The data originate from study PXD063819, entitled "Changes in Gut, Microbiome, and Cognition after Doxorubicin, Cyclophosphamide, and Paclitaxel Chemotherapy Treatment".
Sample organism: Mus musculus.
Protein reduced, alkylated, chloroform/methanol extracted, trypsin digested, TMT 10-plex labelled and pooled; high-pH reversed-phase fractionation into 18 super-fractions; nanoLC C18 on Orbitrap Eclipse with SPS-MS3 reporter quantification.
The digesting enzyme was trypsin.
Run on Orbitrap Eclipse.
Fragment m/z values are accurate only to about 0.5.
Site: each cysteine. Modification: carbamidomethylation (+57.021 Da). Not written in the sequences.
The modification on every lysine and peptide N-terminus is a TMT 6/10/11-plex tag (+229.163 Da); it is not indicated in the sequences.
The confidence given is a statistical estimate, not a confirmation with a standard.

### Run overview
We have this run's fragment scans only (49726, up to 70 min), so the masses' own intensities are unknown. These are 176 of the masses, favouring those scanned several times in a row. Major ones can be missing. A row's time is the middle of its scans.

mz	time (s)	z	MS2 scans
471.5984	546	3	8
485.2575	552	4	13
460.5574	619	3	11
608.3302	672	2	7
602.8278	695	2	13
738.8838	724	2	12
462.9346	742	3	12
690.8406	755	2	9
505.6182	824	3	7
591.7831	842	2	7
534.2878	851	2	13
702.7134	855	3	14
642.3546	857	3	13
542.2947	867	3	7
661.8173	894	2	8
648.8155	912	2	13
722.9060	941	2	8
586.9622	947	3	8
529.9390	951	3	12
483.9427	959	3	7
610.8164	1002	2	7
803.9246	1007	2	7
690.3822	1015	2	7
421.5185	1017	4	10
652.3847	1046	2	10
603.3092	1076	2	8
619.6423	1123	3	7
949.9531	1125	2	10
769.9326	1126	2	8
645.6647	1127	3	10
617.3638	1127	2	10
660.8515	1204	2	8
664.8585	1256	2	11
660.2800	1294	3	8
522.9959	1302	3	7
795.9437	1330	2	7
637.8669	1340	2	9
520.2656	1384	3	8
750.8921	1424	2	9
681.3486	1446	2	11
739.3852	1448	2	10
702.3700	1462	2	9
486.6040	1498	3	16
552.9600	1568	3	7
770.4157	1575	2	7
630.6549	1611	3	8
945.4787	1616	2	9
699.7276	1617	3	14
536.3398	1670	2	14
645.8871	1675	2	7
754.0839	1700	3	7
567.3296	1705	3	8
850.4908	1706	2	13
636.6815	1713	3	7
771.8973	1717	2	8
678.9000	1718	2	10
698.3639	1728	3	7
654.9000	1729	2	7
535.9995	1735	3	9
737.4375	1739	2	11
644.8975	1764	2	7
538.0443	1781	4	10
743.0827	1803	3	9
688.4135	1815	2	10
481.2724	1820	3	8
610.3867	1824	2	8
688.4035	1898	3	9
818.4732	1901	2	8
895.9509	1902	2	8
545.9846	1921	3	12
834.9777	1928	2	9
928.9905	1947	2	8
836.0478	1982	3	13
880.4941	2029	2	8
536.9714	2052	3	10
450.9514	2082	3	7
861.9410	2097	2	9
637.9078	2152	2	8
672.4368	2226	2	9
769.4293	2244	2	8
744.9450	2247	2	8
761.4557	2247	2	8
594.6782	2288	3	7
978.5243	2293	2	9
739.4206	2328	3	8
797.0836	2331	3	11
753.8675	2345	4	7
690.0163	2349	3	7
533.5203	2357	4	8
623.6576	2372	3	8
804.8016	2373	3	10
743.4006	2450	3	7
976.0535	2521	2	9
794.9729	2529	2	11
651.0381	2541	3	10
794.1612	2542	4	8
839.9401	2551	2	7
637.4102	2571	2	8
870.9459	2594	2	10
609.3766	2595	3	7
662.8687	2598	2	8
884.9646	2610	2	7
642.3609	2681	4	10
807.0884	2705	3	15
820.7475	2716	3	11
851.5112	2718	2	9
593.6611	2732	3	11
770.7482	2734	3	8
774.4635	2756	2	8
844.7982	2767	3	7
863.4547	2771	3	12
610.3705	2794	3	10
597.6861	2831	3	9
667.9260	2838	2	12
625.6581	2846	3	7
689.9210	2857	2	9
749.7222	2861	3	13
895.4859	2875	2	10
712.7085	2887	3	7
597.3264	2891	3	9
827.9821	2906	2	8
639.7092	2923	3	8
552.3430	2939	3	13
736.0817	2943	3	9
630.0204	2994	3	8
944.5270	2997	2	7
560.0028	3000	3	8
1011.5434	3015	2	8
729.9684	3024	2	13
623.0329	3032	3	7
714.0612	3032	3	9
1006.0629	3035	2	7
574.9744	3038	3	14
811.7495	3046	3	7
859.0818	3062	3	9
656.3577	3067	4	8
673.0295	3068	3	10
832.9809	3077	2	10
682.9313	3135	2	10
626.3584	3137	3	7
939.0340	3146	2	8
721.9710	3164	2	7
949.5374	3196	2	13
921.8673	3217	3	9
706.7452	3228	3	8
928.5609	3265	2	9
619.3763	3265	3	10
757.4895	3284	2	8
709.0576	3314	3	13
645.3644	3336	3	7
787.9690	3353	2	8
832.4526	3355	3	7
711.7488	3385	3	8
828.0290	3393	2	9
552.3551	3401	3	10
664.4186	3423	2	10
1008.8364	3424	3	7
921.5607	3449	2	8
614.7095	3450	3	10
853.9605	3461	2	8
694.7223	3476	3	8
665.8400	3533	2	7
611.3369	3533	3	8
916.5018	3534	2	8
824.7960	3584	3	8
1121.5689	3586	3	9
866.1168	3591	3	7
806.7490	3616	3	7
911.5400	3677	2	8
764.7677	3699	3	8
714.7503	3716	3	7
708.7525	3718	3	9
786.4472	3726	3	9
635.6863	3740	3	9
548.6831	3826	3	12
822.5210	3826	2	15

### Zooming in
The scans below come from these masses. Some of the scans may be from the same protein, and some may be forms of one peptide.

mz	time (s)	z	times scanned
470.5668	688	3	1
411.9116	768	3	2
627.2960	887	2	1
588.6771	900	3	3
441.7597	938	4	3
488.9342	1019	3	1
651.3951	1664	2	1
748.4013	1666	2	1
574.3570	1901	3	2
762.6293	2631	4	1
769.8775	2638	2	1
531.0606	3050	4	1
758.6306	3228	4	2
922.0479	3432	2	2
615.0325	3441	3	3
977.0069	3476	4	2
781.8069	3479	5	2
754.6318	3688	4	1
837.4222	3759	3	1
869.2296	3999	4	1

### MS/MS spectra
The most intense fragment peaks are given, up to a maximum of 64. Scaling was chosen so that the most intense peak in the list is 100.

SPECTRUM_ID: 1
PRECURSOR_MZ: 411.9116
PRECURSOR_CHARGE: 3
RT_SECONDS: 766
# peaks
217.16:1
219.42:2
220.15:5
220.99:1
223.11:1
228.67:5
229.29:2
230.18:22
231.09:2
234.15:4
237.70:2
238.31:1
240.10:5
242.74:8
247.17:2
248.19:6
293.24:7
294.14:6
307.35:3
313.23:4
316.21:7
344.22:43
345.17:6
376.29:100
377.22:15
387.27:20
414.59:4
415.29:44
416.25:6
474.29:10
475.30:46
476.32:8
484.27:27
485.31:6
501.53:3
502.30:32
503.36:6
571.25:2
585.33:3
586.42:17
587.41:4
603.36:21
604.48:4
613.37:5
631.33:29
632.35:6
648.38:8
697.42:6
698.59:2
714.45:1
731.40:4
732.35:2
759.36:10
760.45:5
Putative IDs:
1) NASEQVK, 99%
Interpreted peaks: 344.22 b1; 376.29 y1; 377.22 y1 M+1; 387.27 a2; 415.29 b2; 416.25 b2 M+1; 474.29 a3; 475.30 y2; 476.32 y2 M+1; 484.27 b3-H2O; 502.30 b3; 503.36 b3 M+1; 586.42 y3-NH3; 587.41 y3-NH3 M+1; 603.36 y3; 604.48 y3 M+1; 613.37 b4-H2O; 631.33 b4; 632.35 b4 M+1; 759.36 b5; 760.45 b5 M+1

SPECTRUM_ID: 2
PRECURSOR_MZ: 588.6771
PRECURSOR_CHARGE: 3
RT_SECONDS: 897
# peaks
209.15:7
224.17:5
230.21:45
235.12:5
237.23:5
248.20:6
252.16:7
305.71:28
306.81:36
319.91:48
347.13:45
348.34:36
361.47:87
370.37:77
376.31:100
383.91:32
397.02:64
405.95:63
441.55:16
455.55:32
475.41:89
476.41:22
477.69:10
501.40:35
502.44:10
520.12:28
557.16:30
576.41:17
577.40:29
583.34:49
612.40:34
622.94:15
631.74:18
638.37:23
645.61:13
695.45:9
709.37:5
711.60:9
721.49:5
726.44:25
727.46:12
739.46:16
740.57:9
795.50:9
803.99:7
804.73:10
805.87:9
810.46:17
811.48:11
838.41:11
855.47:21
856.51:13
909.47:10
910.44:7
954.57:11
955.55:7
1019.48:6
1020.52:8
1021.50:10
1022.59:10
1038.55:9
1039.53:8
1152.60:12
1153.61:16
Putative IDs:
1) LASHTAVENHVK, 99%
Interpreted peaks: 306.81 y3++; 319.91 b4++; 370.37 b5++; 376.31 y1; 405.95 b6++; 455.55 b7++; 475.41 y2; 476.41 y2 M+1; 477.69 y6++; 501.40 b3; 502.44 b3 M+1; 520.12 b8++; 612.40 y3; 638.37 b4; 645.61 b10++; 709.37 y4-NH3; 711.60 y11++; 721.49 b5-H2O; 726.44 y4; 727.46 y4 M+1; 739.46 b5; 740.57 b5 M+1; 810.46 b6; 811.48 b6 M+1; 855.47 y5; 856.51 y5 M+1; 909.47 b7; 910.44 b7 M+1; 954.57 y6; 955.55 y6 M+1; 1020.52 b8-H2O; 1038.55 b8; 1152.60 b9

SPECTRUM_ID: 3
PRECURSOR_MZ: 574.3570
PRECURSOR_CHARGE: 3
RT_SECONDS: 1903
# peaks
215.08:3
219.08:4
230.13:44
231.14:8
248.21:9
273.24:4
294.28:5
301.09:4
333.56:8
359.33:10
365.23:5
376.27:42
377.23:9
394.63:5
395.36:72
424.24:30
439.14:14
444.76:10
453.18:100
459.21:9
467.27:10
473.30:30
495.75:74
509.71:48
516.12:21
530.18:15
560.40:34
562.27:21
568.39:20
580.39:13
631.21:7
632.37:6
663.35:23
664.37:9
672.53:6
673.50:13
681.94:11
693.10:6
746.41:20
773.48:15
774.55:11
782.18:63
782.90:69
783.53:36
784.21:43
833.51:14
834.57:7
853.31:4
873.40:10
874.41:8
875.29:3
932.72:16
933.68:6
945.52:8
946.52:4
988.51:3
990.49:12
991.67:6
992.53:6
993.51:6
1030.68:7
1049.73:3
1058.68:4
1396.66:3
Putative IDs:
1) KSDVGITWK, 99%
Interpreted peaks: 294.28 b1++; 359.33 y1-NH3; 376.27 y1; 377.23 y1 M+1; 395.36 b3++; 444.76 b4++; 467.27 y6++; 473.30 b5++; 530.18 b6++; 562.27 y2; 580.39 b7++; 663.35 y3; 664.37 y3 M+1; 673.50 b8++; 833.51 y5; 834.57 y5 M+1; 932.72 y6; 933.68 y6 M+1; 945.52 b5; 946.52 b5 M+1; 1058.68 b6

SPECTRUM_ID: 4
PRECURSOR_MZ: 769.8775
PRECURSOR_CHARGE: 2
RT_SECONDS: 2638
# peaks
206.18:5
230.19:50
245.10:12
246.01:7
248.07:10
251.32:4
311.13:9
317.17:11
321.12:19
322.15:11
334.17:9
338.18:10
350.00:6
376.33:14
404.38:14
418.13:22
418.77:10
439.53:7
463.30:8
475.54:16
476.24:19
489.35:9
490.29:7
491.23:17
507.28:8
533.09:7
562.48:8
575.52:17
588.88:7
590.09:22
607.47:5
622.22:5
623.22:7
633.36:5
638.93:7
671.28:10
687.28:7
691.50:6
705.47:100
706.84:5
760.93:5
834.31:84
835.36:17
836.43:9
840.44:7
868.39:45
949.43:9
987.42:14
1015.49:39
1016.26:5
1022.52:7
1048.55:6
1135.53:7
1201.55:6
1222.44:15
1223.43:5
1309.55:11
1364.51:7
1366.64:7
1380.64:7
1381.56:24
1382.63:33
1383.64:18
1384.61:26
Putative IDs:
1) SSSVDYFWYR, 99%
Interpreted peaks: 317.17 b1; 321.12 y2-NH3; 338.18 y2; 376.33 a2; 404.38 b2; 418.13 y5++; 463.30 a3; 475.54 y6++; 491.23 b3; 507.28 y3-NH3; 562.48 a4; 590.09 b4; 671.28 y4; 687.28 b5-H2O; 705.47 b5; 760.93 parent-H2O++; 834.31 y5; 835.36 y5 M+1; 840.44 a6; 868.39 b6; 949.43 y6; 987.42 a7; 1015.49 b7; 1048.55 y7; 1135.53 y8; 1201.55 b8; 1222.44 y9; 1223.43 y9 M+1; 1364.51 b9

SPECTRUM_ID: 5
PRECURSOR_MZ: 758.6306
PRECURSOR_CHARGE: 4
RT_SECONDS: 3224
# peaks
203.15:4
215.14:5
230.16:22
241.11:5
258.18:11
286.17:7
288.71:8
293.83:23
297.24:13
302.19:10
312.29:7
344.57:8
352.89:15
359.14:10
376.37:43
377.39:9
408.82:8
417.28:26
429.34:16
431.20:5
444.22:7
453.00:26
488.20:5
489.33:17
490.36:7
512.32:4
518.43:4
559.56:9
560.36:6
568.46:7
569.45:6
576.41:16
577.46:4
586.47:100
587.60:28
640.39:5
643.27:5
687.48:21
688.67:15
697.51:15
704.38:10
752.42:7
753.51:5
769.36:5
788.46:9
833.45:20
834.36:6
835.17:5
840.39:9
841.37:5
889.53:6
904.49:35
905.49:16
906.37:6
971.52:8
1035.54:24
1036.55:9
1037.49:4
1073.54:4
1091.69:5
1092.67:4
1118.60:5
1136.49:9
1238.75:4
Putative IDs:
1) AQM[+15.9949]QEAMTQEVSDVFSDTTTPIK, 99%
Interpreted peaks: 288.71 b3++; 293.83 y3++; 352.89 b4++; 376.37 y1; 377.39 y1 M+1; 417.28 b5++; 429.34 b2; 453.00 b6++; 489.33 y2; 490.36 y2 M+1; 568.46 y3-H2O; 576.41 b3; 577.46 b3 M+1; 586.47 y3; 587.60 y3 M+1; 687.48 y4; 697.51 b10++; 704.38 b4; 788.46 y5; 833.45 b5; 834.36 b5 M+1; 889.53 y6; 904.49 b6; 905.49 b6 M+1; 1035.54 b7; 1036.55 b7 M+1; 1091.69 y8; 1092.67 y8 M+1; 1118.60 b8-H2O; 1136.49 b8; 1238.75 y9

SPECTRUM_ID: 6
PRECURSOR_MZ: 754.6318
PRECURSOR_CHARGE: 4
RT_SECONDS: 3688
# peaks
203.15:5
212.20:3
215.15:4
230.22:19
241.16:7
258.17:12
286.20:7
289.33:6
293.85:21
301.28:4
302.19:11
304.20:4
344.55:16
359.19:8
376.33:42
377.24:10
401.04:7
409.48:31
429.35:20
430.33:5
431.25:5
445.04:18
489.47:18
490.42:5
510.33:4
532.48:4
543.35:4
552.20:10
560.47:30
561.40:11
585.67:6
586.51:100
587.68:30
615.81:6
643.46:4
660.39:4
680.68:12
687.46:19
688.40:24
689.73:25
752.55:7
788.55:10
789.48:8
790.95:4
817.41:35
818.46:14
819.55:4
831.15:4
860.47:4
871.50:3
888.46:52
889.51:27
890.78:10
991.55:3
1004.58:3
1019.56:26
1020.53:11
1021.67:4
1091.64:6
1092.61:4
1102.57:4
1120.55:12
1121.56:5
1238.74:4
Relative to scan 5, this peptide measures about 16.00 Da lighter. Shared peaks include that scan's y1, y2, y3, y3++, y4, y5, y8 and y9. Moved by the same mass, divided by the ion's charge: scan 5's b3 to 560.47, b4 to 688.40, b5 to 817.41, b5++ to 409.48, b6 to 888.46.
Putative IDs:
1) AQMQEAMTQEVSDVFSDTTTPIK, 99%
Interpreted peaks: 293.85 y3++; 301.28 b1; 376.33 y1; 377.24 y1 M+1; 409.48 b5++; 429.35 b2; 430.33 b2 M+1; 489.47 y2; 490.42 y2 M+1; 543.35 b3-NH3; 560.47 b3; 561.40 b3 M+1; 586.51 y3; 587.68 y3 M+1; 687.46 y4; 688.40 b4; 788.55 y5; 817.41 b5; 818.46 b5 M+1; 860.47 a6; 888.46 b6; 991.55 a7; 1004.58 y7; 1019.56 b7; 1020.53 b7 M+1; 1091.64 y8; 1102.57 b8-H2O; 1120.55 b8; 1121.56 b8 M+1; 1238.74 y9

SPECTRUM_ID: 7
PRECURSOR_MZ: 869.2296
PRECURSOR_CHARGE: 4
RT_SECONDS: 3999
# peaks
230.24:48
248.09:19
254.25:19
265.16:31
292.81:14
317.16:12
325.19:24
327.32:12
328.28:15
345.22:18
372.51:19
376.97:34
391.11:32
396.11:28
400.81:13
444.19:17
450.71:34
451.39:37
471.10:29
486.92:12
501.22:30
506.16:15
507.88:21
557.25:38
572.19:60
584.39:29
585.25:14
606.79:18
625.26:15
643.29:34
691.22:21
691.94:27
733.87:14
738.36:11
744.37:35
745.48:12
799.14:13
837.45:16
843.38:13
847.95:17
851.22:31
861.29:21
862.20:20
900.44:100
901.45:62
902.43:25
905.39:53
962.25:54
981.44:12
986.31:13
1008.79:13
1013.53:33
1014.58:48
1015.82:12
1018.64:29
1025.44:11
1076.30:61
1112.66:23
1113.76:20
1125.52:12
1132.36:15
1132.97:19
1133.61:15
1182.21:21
Putative IDs:
1) QILCVGLVVLDIINVVDKYPEEDTDR, 99%
Interpreted peaks: 391.11 y3; 506.16 y4; 584.39 b3; 585.25 b3 M+1; 744.37 b4; 745.48 b4 M+1; 843.38 b5 or y7-H2O; 847.95 y12++; 861.29 y7; 900.44 b6; 901.45 b6 M+1; 905.39 y13++; 1013.53 b7; 1112.66 b8; 1113.76 b8 M+1; 1132.36 y17++

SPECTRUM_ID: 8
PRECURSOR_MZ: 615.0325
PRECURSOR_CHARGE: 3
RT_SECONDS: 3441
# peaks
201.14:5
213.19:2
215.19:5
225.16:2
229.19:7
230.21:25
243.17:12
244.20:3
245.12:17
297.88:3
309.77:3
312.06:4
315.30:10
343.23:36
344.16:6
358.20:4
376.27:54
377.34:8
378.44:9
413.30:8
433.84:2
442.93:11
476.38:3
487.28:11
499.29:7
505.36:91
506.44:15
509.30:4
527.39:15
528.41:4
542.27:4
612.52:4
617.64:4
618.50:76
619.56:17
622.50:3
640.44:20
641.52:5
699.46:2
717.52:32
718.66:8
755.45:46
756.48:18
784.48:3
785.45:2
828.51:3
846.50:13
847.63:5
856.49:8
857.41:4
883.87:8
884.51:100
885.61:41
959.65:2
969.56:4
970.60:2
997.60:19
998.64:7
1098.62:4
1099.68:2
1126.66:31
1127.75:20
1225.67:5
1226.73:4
Putative IDs:
1) IPSLDELEVIEK, 99%
Interpreted peaks: 309.77 y3++; 315.30 a1; 343.23 b1; 358.20 y1-H2O; 376.27 y1; 377.34 y1 M+1; 378.44 b5++; 442.93 b6++; 487.28 y2-H2O; 505.36 y2; 506.44 y2 M+1; 509.30 b3-H2O; 527.39 b3; 528.41 b3 M+1; 618.50 y3; 619.56 y3 M+1; 622.50 b4-H2O; 640.44 b4; 641.52 b4 M+1; 717.52 y4; 718.66 y4 M+1; 755.45 b5; 756.48 b5 M+1; 828.51 y5-H2O; 846.50 y5; 847.63 y5 M+1; 884.51 b6; 885.61 b6 M+1; 959.65 y6; 997.60 b7; 998.64 b7 M+1; 1126.66 b8; 1127.75 b8 M+1; 1225.67 b9; 1226.73 b9 M+1

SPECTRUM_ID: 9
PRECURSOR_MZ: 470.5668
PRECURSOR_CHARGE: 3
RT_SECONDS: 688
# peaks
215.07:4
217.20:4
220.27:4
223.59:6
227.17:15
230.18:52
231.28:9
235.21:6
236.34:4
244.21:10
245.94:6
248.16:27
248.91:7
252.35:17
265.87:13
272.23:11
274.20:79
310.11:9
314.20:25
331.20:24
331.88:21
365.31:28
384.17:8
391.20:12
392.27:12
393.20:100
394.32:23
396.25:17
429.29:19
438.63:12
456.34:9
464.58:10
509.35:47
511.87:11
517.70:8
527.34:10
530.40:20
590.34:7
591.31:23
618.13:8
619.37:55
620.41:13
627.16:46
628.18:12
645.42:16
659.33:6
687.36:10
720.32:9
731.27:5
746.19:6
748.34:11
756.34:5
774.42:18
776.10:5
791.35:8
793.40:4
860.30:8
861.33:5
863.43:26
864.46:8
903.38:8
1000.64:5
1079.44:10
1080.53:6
Putative IDs:
1) YPEEDTDRR, 99%
Interpreted peaks: 223.59 y3++; 274.20 y4++; 314.20 y2-NH3; 331.20 y2; 331.88 y5++; 365.31 a1; 393.20 b1; 394.32 b1 M+1; 396.25 y6++; 429.29 y3-NH3; 464.58 parent-H2O+++; 509.35 y8++; 591.31 a3; 619.37 b3; 620.41 b3 M+1; 748.34 b4; 791.35 y6; 863.43 b5; 864.46 b5 M+1; 903.38 y7-NH3; 1079.44 b7; 1080.53 b7 M+1

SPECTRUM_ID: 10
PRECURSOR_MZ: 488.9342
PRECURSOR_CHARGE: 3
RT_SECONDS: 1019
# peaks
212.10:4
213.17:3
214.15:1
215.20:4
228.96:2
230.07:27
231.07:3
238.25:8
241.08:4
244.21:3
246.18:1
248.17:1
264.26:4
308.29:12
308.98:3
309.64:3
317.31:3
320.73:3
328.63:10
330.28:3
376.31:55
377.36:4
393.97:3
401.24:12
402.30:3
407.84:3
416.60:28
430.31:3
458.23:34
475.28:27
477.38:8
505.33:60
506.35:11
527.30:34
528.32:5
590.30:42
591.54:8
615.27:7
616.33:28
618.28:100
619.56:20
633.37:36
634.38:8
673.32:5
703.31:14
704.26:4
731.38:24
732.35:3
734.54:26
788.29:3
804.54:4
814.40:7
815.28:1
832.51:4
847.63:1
Putative IDs:
1) GGGGCLTQEK, 99%
Interpreted peaks: 309.64 b5++; 376.31 y1; 377.36 y1 M+1; 401.24 b3; 402.30 b3 M+1; 416.60 b7++; 430.31 a4; 458.23 b4; 505.33 y2; 506.35 y2 M+1; 590.30 y9++; 616.33 y3-NH3; 618.28 b5; 633.37 y3; 634.38 y3 M+1; 731.38 b6; 732.35 b6 M+1; 734.54 y4; 814.40 b7-H2O; 815.28 b7-H2O M+1; 832.51 b7

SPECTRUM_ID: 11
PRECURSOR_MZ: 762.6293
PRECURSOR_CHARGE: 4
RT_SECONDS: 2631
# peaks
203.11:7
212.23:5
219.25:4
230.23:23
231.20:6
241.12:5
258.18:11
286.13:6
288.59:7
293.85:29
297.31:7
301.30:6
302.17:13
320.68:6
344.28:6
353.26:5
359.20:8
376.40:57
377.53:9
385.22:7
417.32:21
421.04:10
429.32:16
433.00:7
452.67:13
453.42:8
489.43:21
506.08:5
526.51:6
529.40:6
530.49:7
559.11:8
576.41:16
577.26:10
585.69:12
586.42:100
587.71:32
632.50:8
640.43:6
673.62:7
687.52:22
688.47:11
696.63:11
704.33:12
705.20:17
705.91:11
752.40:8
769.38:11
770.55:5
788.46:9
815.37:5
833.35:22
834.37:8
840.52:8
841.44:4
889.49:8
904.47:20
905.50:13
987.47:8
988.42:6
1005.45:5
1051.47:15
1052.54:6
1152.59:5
Compared with scan 5, this peptide measures about 15.99 Da heavier. The peaks in common include that scan's b6, y1, y2, y3, y3++, y4, y5 and y6. Moved by the same mass: that scan's b7 to 1051.47, b8 to 1152.59.
Putative IDs:
1) AQM[+15.9949]QEAM[+15.9949]TQEVSDVFSDTTTPIK, 99%
Interpreted peaks: 293.85 y3++; 301.30 b1; 344.28 y4++; 376.40 y1; 377.53 y1 M+1; 417.32 b5++; 429.32 b2; 489.43 y2; 576.41 b3; 586.42 y3; 687.52 y4; 688.47 y4 M+1; 704.33 b4; 788.46 y5; 815.37 b5-H2O; 833.35 b5; 834.37 b5 M+1; 889.49 y6; 904.47 b6; 1051.47 b7; 1052.54 b7 M+1; 1152.59 b8

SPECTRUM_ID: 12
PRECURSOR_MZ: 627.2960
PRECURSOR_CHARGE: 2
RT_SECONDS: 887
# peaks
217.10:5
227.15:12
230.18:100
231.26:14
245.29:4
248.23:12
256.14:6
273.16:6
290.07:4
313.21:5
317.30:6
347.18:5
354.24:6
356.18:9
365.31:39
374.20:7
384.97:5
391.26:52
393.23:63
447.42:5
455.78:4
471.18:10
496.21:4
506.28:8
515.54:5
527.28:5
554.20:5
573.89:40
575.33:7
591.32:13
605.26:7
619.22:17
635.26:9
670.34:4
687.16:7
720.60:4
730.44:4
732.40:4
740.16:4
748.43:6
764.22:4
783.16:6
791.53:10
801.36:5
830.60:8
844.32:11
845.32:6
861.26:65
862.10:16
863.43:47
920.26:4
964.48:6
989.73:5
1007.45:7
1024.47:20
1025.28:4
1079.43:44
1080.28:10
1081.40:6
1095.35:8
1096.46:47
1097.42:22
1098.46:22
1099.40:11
Compared with scan 9, this peptide measures about 156.10 Da lighter. Recurring here: that scan's b1, b3, b4, b5 and b7. Shifted by that mass: scan 9's y6 to 635.26 (y5 here).
Putative IDs:
1) YPEEDTDR, 99%
Interpreted peaks: 273.16 y2-NH3; 290.07 y2; 365.31 a1; 374.20 y3-NH3; 391.26 y3; 393.23 b1; 506.28 y4; 591.32 a3; 619.22 b3; 635.26 y5; 730.44 b4-H2O; 748.43 b4; 764.22 y6; 844.32 y7-NH3; 861.26 y7; 862.10 y7 M+1; 863.43 b5; 964.48 b6; 1079.43 b7; 1080.28 b7 M+1

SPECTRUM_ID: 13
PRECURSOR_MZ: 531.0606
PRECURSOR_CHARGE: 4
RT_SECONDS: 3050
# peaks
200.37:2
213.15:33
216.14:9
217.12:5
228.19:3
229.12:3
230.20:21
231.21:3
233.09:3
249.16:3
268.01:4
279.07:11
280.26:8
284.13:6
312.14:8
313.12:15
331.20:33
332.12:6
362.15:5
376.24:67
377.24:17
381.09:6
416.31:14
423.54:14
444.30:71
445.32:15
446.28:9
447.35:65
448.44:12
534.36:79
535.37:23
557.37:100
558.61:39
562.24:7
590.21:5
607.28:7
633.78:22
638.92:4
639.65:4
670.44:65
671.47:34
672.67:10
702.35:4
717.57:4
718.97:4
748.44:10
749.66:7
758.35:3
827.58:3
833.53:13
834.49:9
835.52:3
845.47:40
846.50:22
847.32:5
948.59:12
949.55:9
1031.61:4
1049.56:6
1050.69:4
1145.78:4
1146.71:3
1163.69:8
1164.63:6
Putative IDs:
1) TIILYDTNLPDVSAK, 99%
Interpreted peaks: 331.20 b1; 376.24 y1; 377.24 y1 M+1; 416.31 a2; 423.54 y6++; 444.30 b2; 445.32 b2 M+1; 447.35 y2; 448.44 y2 M+1; 534.36 y3; 535.37 y3 M+1; 557.37 b3; 638.92 b9++; 670.44 b4; 671.47 b4 M+1; 748.44 y5; 833.53 b5; 845.47 y6; 846.50 y6 M+1; 948.59 b6; 949.55 b6 M+1; 1031.61 b7-H2O; 1049.56 b7; 1050.69 b7 M+1; 1163.69 b8; 1164.63 b8 M+1

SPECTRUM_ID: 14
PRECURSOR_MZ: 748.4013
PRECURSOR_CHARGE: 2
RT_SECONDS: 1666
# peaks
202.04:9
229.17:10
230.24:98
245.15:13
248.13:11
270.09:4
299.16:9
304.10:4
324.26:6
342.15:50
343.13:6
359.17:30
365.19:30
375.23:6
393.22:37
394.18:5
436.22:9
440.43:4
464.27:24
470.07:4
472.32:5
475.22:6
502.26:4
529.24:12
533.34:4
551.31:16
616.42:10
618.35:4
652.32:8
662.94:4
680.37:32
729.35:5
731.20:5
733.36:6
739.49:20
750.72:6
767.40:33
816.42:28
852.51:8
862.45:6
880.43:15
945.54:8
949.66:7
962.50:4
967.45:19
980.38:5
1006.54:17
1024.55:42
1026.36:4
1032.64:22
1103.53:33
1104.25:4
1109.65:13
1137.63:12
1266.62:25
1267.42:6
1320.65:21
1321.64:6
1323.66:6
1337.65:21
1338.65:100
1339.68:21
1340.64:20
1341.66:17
Putative IDs:
1) YASESISGIPSR, 99%
Interpreted peaks: 245.15 y2-NH3; 342.15 y3-NH3; 359.17 y3; 365.19 a1; 393.22 b1; 394.18 b1 M+1; 436.22 a2; 464.27 b2; 472.32 y4; 529.24 y5; 533.34 b3-H2O; 551.31 b3; 616.42 y6; 652.32 a4; 680.37 b4; 729.35 y7; 739.49 parent-H2O++; 767.40 b5; 816.42 y8; 862.45 b6-H2O; 880.43 b6; 945.54 y9; 967.45 b7; 1006.54 b8-H2O; 1024.55 b8; 1032.64 y10; 1103.53 y11; 1137.63 b9; 1321.64 b11

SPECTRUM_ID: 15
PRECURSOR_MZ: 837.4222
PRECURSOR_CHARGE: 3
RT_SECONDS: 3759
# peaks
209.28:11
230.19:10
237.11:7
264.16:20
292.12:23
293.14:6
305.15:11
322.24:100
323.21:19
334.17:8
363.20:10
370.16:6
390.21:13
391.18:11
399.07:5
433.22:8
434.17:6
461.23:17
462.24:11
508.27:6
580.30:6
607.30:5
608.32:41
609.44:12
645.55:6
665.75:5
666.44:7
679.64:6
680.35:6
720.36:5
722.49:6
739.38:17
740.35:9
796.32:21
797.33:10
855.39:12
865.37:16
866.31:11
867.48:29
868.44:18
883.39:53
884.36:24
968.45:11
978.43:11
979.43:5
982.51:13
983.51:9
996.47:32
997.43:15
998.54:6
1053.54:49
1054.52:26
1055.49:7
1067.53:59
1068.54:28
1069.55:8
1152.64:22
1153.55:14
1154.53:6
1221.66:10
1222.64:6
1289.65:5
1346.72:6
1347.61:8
Putative IDs:
1) CAFMGSLAPGHVADFLVADFR, 99%
Interpreted peaks: 305.15 y2-NH3; 322.24 y2; 370.16 b4++; 390.21 b1; 433.22 a2; 461.23 b2; 508.27 y4; 580.30 a3; 607.30 y5; 608.32 b3; 609.44 b3 M+1; 645.55 y11++; 720.36 y6; 722.49 y13++; 739.38 b4; 740.35 b4 M+1; 796.32 b5; 797.33 b5 M+1; 855.39 a6; 865.37 b6-H2O; 866.31 b6-H2O M+1; 867.48 y7; 868.44 y7 M+1; 883.39 b6; 884.36 b6 M+1; 968.45 a7; 978.43 b7-H2O; 979.43 b7-H2O M+1; 982.51 y8; 983.51 y8 M+1; 996.47 b7; 997.43 b7 M+1; 1053.54 y9; 1054.52 y9 M+1; 1067.53 b8; 1068.54 b8 M+1; 1152.64 y10; 1153.55 y10 M+1; 1221.66 b10; 1222.64 b10 M+1; 1289.65 y11; 1346.72 y12

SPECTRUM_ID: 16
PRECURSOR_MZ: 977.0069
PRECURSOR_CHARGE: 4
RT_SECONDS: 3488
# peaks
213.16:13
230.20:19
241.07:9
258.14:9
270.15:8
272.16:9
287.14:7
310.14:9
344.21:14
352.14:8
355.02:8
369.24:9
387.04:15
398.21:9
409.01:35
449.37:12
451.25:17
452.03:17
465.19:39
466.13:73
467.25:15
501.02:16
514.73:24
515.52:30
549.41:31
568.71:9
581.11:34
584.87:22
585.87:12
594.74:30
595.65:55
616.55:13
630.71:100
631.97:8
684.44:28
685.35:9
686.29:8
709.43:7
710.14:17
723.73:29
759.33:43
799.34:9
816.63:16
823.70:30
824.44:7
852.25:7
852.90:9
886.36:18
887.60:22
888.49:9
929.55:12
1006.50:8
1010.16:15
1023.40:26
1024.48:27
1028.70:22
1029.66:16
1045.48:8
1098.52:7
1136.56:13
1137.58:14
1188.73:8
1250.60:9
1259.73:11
Putative IDs:
1) KGATLVCAWAEEGADALGPDGQLLHSDAFPPPR, 99%
Interpreted peaks: 272.16 y2; 352.14 y3-NH3; 369.24 y3; 409.01 b4++; 465.19 b5++; 466.13 y4; 467.25 y4 M+1; 514.73 b6++; 568.71 y16+++ or y10++; 594.74 b7++; 630.71 b8++; 684.44 y6; 685.35 y6 M+1; 759.33 b10++; 799.34 y7; 816.63 b4; 823.70 b11++ or y15++; 852.90 y16++; 886.36 y8; 929.55 b5; 1006.50 y9-NH3; 1023.40 y9; 1028.70 b6; 1029.66 b6 M+1; 1045.48 b16++; 1098.52 b28+++; 1136.56 y10; 1188.73 b7; 1259.73 b8

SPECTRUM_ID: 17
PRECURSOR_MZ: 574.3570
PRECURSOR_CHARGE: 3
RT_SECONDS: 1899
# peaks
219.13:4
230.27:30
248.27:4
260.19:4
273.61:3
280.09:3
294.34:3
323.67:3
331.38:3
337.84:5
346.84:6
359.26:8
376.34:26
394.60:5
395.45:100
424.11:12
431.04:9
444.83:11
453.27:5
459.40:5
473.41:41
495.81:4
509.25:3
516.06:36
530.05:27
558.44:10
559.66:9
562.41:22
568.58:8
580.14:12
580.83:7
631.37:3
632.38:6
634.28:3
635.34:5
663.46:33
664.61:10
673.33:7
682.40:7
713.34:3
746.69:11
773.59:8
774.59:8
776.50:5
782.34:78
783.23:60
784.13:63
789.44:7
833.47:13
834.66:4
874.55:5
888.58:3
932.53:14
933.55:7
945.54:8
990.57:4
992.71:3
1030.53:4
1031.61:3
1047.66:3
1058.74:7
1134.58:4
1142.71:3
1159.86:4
The same precursor as scan 3 and at about the same time. Recurring here: that scan's b6++, b7++, b8++, y1, y2, y3, y5 and y6.
Putative IDs:
1) KSDVGITWK, 99%
Interpreted peaks: 294.34 b1++; 337.84 b2++; 359.26 y1-NH3; 376.34 y1; 395.45 b3++; 444.83 b4++; 473.41 b5++; 530.05 b6++; 562.41 y2; 580.14 b7++; 663.46 y3; 664.61 y3 M+1; 673.33 b8++; 776.50 y4; 789.44 b3; 833.47 y5; 834.66 y5 M+1; 888.58 b4; 932.53 y6; 933.55 y6 M+1; 945.54 b5; 1047.66 y7; 1058.74 b6; 1134.58 y8; 1142.71 b7-NH3; 1159.86 b7

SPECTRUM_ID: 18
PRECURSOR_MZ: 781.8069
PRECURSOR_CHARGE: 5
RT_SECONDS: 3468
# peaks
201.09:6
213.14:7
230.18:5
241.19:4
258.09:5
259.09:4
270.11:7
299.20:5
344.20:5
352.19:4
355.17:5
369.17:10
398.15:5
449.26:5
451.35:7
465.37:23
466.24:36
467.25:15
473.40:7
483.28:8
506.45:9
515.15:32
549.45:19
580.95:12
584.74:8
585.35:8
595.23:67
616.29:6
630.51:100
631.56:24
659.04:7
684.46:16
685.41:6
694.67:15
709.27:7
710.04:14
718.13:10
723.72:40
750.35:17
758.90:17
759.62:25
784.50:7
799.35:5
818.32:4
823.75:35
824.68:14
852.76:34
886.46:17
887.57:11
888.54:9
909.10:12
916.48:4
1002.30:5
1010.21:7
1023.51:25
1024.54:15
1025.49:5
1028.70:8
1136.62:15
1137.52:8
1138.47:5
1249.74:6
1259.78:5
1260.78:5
Same neutral mass as scan 16, in a different charge state and at about the same time. The peaks in common include scan 16's y3, y4, y6, y7, y8, y9, y10 and y16++.
Putative IDs:
1) KGATLVCAWAEEGADALGPDGQLLHSDAFPPPR, 99%
Interpreted peaks: 352.19 y3-NH3; 369.17 y3; 449.26 y4-NH3; 465.37 b5++; 466.24 y4; 467.25 y4 M+1; 515.15 b6++; 595.23 b7++ or y5-H2O; 630.51 b8++; 684.46 y6; 685.41 y6 M+1; 718.13 y13++; 723.72 b9++; 758.90 b10++; 799.35 y7; 823.75 b11++; 852.76 y16++; 886.46 y8; 887.57 y8 M+1; 909.10 y17++; 916.48 b13++; 1002.30 y19++; 1023.51 y9; 1024.54 y9 M+1; 1028.70 b6; 1136.62 y10; 1137.52 y10 M+1; 1249.74 y11; 1259.78 b8; 1260.78 b8 M+1

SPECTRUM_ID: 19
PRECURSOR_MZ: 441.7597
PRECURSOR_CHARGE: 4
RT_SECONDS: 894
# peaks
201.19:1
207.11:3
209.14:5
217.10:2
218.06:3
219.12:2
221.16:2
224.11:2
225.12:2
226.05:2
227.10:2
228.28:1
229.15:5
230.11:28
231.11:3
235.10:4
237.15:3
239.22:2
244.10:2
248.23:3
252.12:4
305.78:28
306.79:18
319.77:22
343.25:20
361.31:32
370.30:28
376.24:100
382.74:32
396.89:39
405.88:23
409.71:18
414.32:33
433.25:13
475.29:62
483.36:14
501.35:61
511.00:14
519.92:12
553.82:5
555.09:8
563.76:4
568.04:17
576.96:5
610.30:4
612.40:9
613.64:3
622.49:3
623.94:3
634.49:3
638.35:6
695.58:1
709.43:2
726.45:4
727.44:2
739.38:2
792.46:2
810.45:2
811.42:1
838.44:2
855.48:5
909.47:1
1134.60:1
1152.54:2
The same neutral mass as scan 2, at another charge and at about the same time. The peaks in common include that scan's b6, b6++, b8++, y1, y2, y3, y4 and y5.
Putative IDs:
1) LASHTAVENHVK, 99%
Interpreted peaks: 319.77 b4++; 343.25 b1; 370.30 b5++; 376.24 y1; 396.89 b6-H2O++; 405.88 b6++; 414.32 b2; 475.29 y2; 483.36 b3-H2O; 501.35 b3; 511.00 b8-H2O++; 519.92 b8++; 563.76 y8++; 568.04 b9-H2O++; 576.96 b9++; 612.40 y3; 638.35 b4; 709.43 y4-NH3; 726.45 y4; 727.44 y4 M+1; 739.38 b5; 792.46 b6-H2O; 810.45 b6; 811.42 b6 M+1; 855.48 y5

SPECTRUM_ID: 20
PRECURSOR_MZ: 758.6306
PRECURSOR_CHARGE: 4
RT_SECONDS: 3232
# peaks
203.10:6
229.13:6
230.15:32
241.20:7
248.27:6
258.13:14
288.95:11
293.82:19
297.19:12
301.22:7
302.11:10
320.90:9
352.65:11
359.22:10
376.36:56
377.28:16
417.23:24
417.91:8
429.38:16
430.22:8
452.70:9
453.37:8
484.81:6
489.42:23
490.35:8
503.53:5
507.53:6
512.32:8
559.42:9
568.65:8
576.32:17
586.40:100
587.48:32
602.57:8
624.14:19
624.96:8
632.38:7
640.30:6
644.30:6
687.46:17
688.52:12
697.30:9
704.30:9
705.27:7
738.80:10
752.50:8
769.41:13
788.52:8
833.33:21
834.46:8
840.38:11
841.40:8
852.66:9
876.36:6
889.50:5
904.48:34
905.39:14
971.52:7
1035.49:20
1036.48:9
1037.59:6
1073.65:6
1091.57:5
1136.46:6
The same precursor as scan 5 and at about the same time. Shared peaks include that scan's b8, y1, y2, y3, y3++, y4, y5 and y6.
Putative IDs:
1) AQM[+15.9949]QEAMTQEVSDVFSDTTTPIK, 99%
Interpreted peaks: 293.82 y3++; 301.22 b1; 359.22 y1-NH3; 376.36 y1; 377.28 y1 M+1; 417.23 b5++; 429.38 b2; 489.42 y2; 490.35 y2 M+1; 576.32 b3; 586.40 y3; 587.48 y3 M+1; 687.46 y4; 704.30 b4; 788.52 y5; 833.33 b5; 834.46 b5 M+1; 889.50 y6; 904.48 b6; 905.39 b6 M+1; 1035.49 b7; 1036.48 b7 M+1; 1073.65 y8-H2O; 1136.46 b8

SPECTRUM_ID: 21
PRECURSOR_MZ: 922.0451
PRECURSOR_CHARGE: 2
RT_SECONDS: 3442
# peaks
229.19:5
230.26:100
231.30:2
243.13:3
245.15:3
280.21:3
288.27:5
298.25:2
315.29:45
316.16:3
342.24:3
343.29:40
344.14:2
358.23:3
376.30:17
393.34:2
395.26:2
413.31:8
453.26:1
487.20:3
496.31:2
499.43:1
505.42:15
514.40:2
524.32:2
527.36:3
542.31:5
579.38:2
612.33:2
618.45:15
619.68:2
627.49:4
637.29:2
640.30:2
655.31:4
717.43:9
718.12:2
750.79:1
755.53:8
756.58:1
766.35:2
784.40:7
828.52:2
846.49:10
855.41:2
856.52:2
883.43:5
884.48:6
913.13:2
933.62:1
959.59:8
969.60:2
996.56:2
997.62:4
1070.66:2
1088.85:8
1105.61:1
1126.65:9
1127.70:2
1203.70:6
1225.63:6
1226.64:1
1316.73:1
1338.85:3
Same neutral mass as scan 8, at another charge and at about the same time. Shared peaks include scan 8's b8, b9, y1, y2, y3, y4, y5 and y6.
Putative IDs:
1) IPSLDELEVIEK, 99%
Interpreted peaks: 315.29 a1; 343.29 b1; 358.23 y1-H2O; 376.30 y1; 505.42 y2; 527.36 b3; 618.45 y3; 717.43 y4; 755.53 b5; 756.58 b5 M+1; 828.52 y5-H2O; 846.49 y5; 856.52 a6; 884.48 b6; 959.59 y6; 997.62 b7; 1070.66 y7-H2O; 1088.85 y7; 1126.65 b8; 1127.70 b8 M+1; 1203.70 y8; 1225.63 b9; 1226.64 b9 M+1; 1338.85 b10

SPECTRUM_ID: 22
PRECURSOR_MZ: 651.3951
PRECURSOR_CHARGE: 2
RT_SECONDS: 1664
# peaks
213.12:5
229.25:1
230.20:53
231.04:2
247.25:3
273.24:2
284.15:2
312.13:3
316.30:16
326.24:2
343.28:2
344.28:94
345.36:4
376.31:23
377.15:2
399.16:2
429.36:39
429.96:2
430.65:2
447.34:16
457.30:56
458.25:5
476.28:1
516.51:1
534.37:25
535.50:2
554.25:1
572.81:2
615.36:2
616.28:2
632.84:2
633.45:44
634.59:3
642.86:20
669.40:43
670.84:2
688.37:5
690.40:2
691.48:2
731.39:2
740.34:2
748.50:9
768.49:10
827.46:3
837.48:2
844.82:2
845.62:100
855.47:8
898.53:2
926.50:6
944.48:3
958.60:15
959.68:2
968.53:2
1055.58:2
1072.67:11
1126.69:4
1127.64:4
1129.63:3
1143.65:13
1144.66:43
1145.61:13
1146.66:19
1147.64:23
Compared with scan 13, this peptide measures about 819.44 Da lighter. Shared peaks include scan 13's y1, y2, y3, y5 and y6. Moved by the same mass: that scan's b8 to 344.28 (b1 here).
Putative IDs:
1) NLPDVSAK, 99%
Interpreted peaks: 316.30 a1; 344.28 b1; 376.31 y1; 377.15 y1 M+1; 429.36 a2; 447.34 y2; 457.30 b2; 458.25 b2 M+1; 534.37 y3; 535.50 y3 M+1; 633.45 y4; 634.59 y4 M+1; 669.40 b4; 748.50 y5; 768.49 b5; 837.48 b6-H2O; 845.62 y6; 855.47 b6; 898.53 a7; 926.50 b7; 958.60 y7; 959.68 y7 M+1

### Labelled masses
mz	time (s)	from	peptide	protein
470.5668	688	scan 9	YPEEDTDRR	Khk
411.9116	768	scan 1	NASEQVK	Khk
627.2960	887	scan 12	YPEEDTDR	Khk
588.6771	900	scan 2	LASHTAVENHVK	Rpia
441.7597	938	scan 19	LASHTAVENHVK	Rpia
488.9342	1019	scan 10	GGGGCLTQEK	Rpia
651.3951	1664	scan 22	NLPDVSAK	Khk
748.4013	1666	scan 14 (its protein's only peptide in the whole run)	YASESISGIPSR	Igkv5-48 (rests on one peptide)
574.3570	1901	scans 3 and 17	KSDVGITWK	Inhca
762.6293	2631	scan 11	AQM[+15.9949]QEAM[+15.9949]TQEVSDVFSDTTTPIK	Vcl
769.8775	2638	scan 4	SSSVDYFWYR	Slc6a19
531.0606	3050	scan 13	TIILYDTNLPDVSAK	Khk
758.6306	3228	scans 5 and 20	AQM[+15.9949]QEAMTQEVSDVFSDTTTPIK	Vcl
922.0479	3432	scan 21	IPSLDELEVIEK	Slc6a19
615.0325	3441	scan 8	IPSLDELEVIEK	Slc6a19
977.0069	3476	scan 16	KGATLVCAWAEEGADALGPDGQLLHSDAFPPPR	Khk
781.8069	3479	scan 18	KGATLVCAWAEEGADALGPDGQLLHSDAFPPPR	Khk
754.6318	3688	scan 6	AQMQEAMTQEVSDVFSDTTTPIK	Vcl
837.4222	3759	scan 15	CAFMGSLAPGHVADFLVADFR	Khk
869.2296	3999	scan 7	QILCVGLVVLDIINVVDKYPEEDTDR	Khk

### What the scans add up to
- Scans 1, 7, 9, 12, 13, 15, 16, 18 and 22: 8 peptides of Ketohexokinase (Khk, P97328). These scans cover residues 5-31, 57-77, 109-123, 142-148 and 217-249 of its 298 residues.
- Scans 2, 10 and 19: 2 peptides of Ribose-5-phosphate isomerase (Rpia, P47968). These scans cover residues 77-88 and 167-176 of its 303 residues.
- Scans 4, 8 and 21: 2 peptides of Sodium-dependent neutral amino acid transporter B(0)AT1 (Slc6a19, Q9D687). These scans cover residues 15-26 and 169-178 of its 634 residues.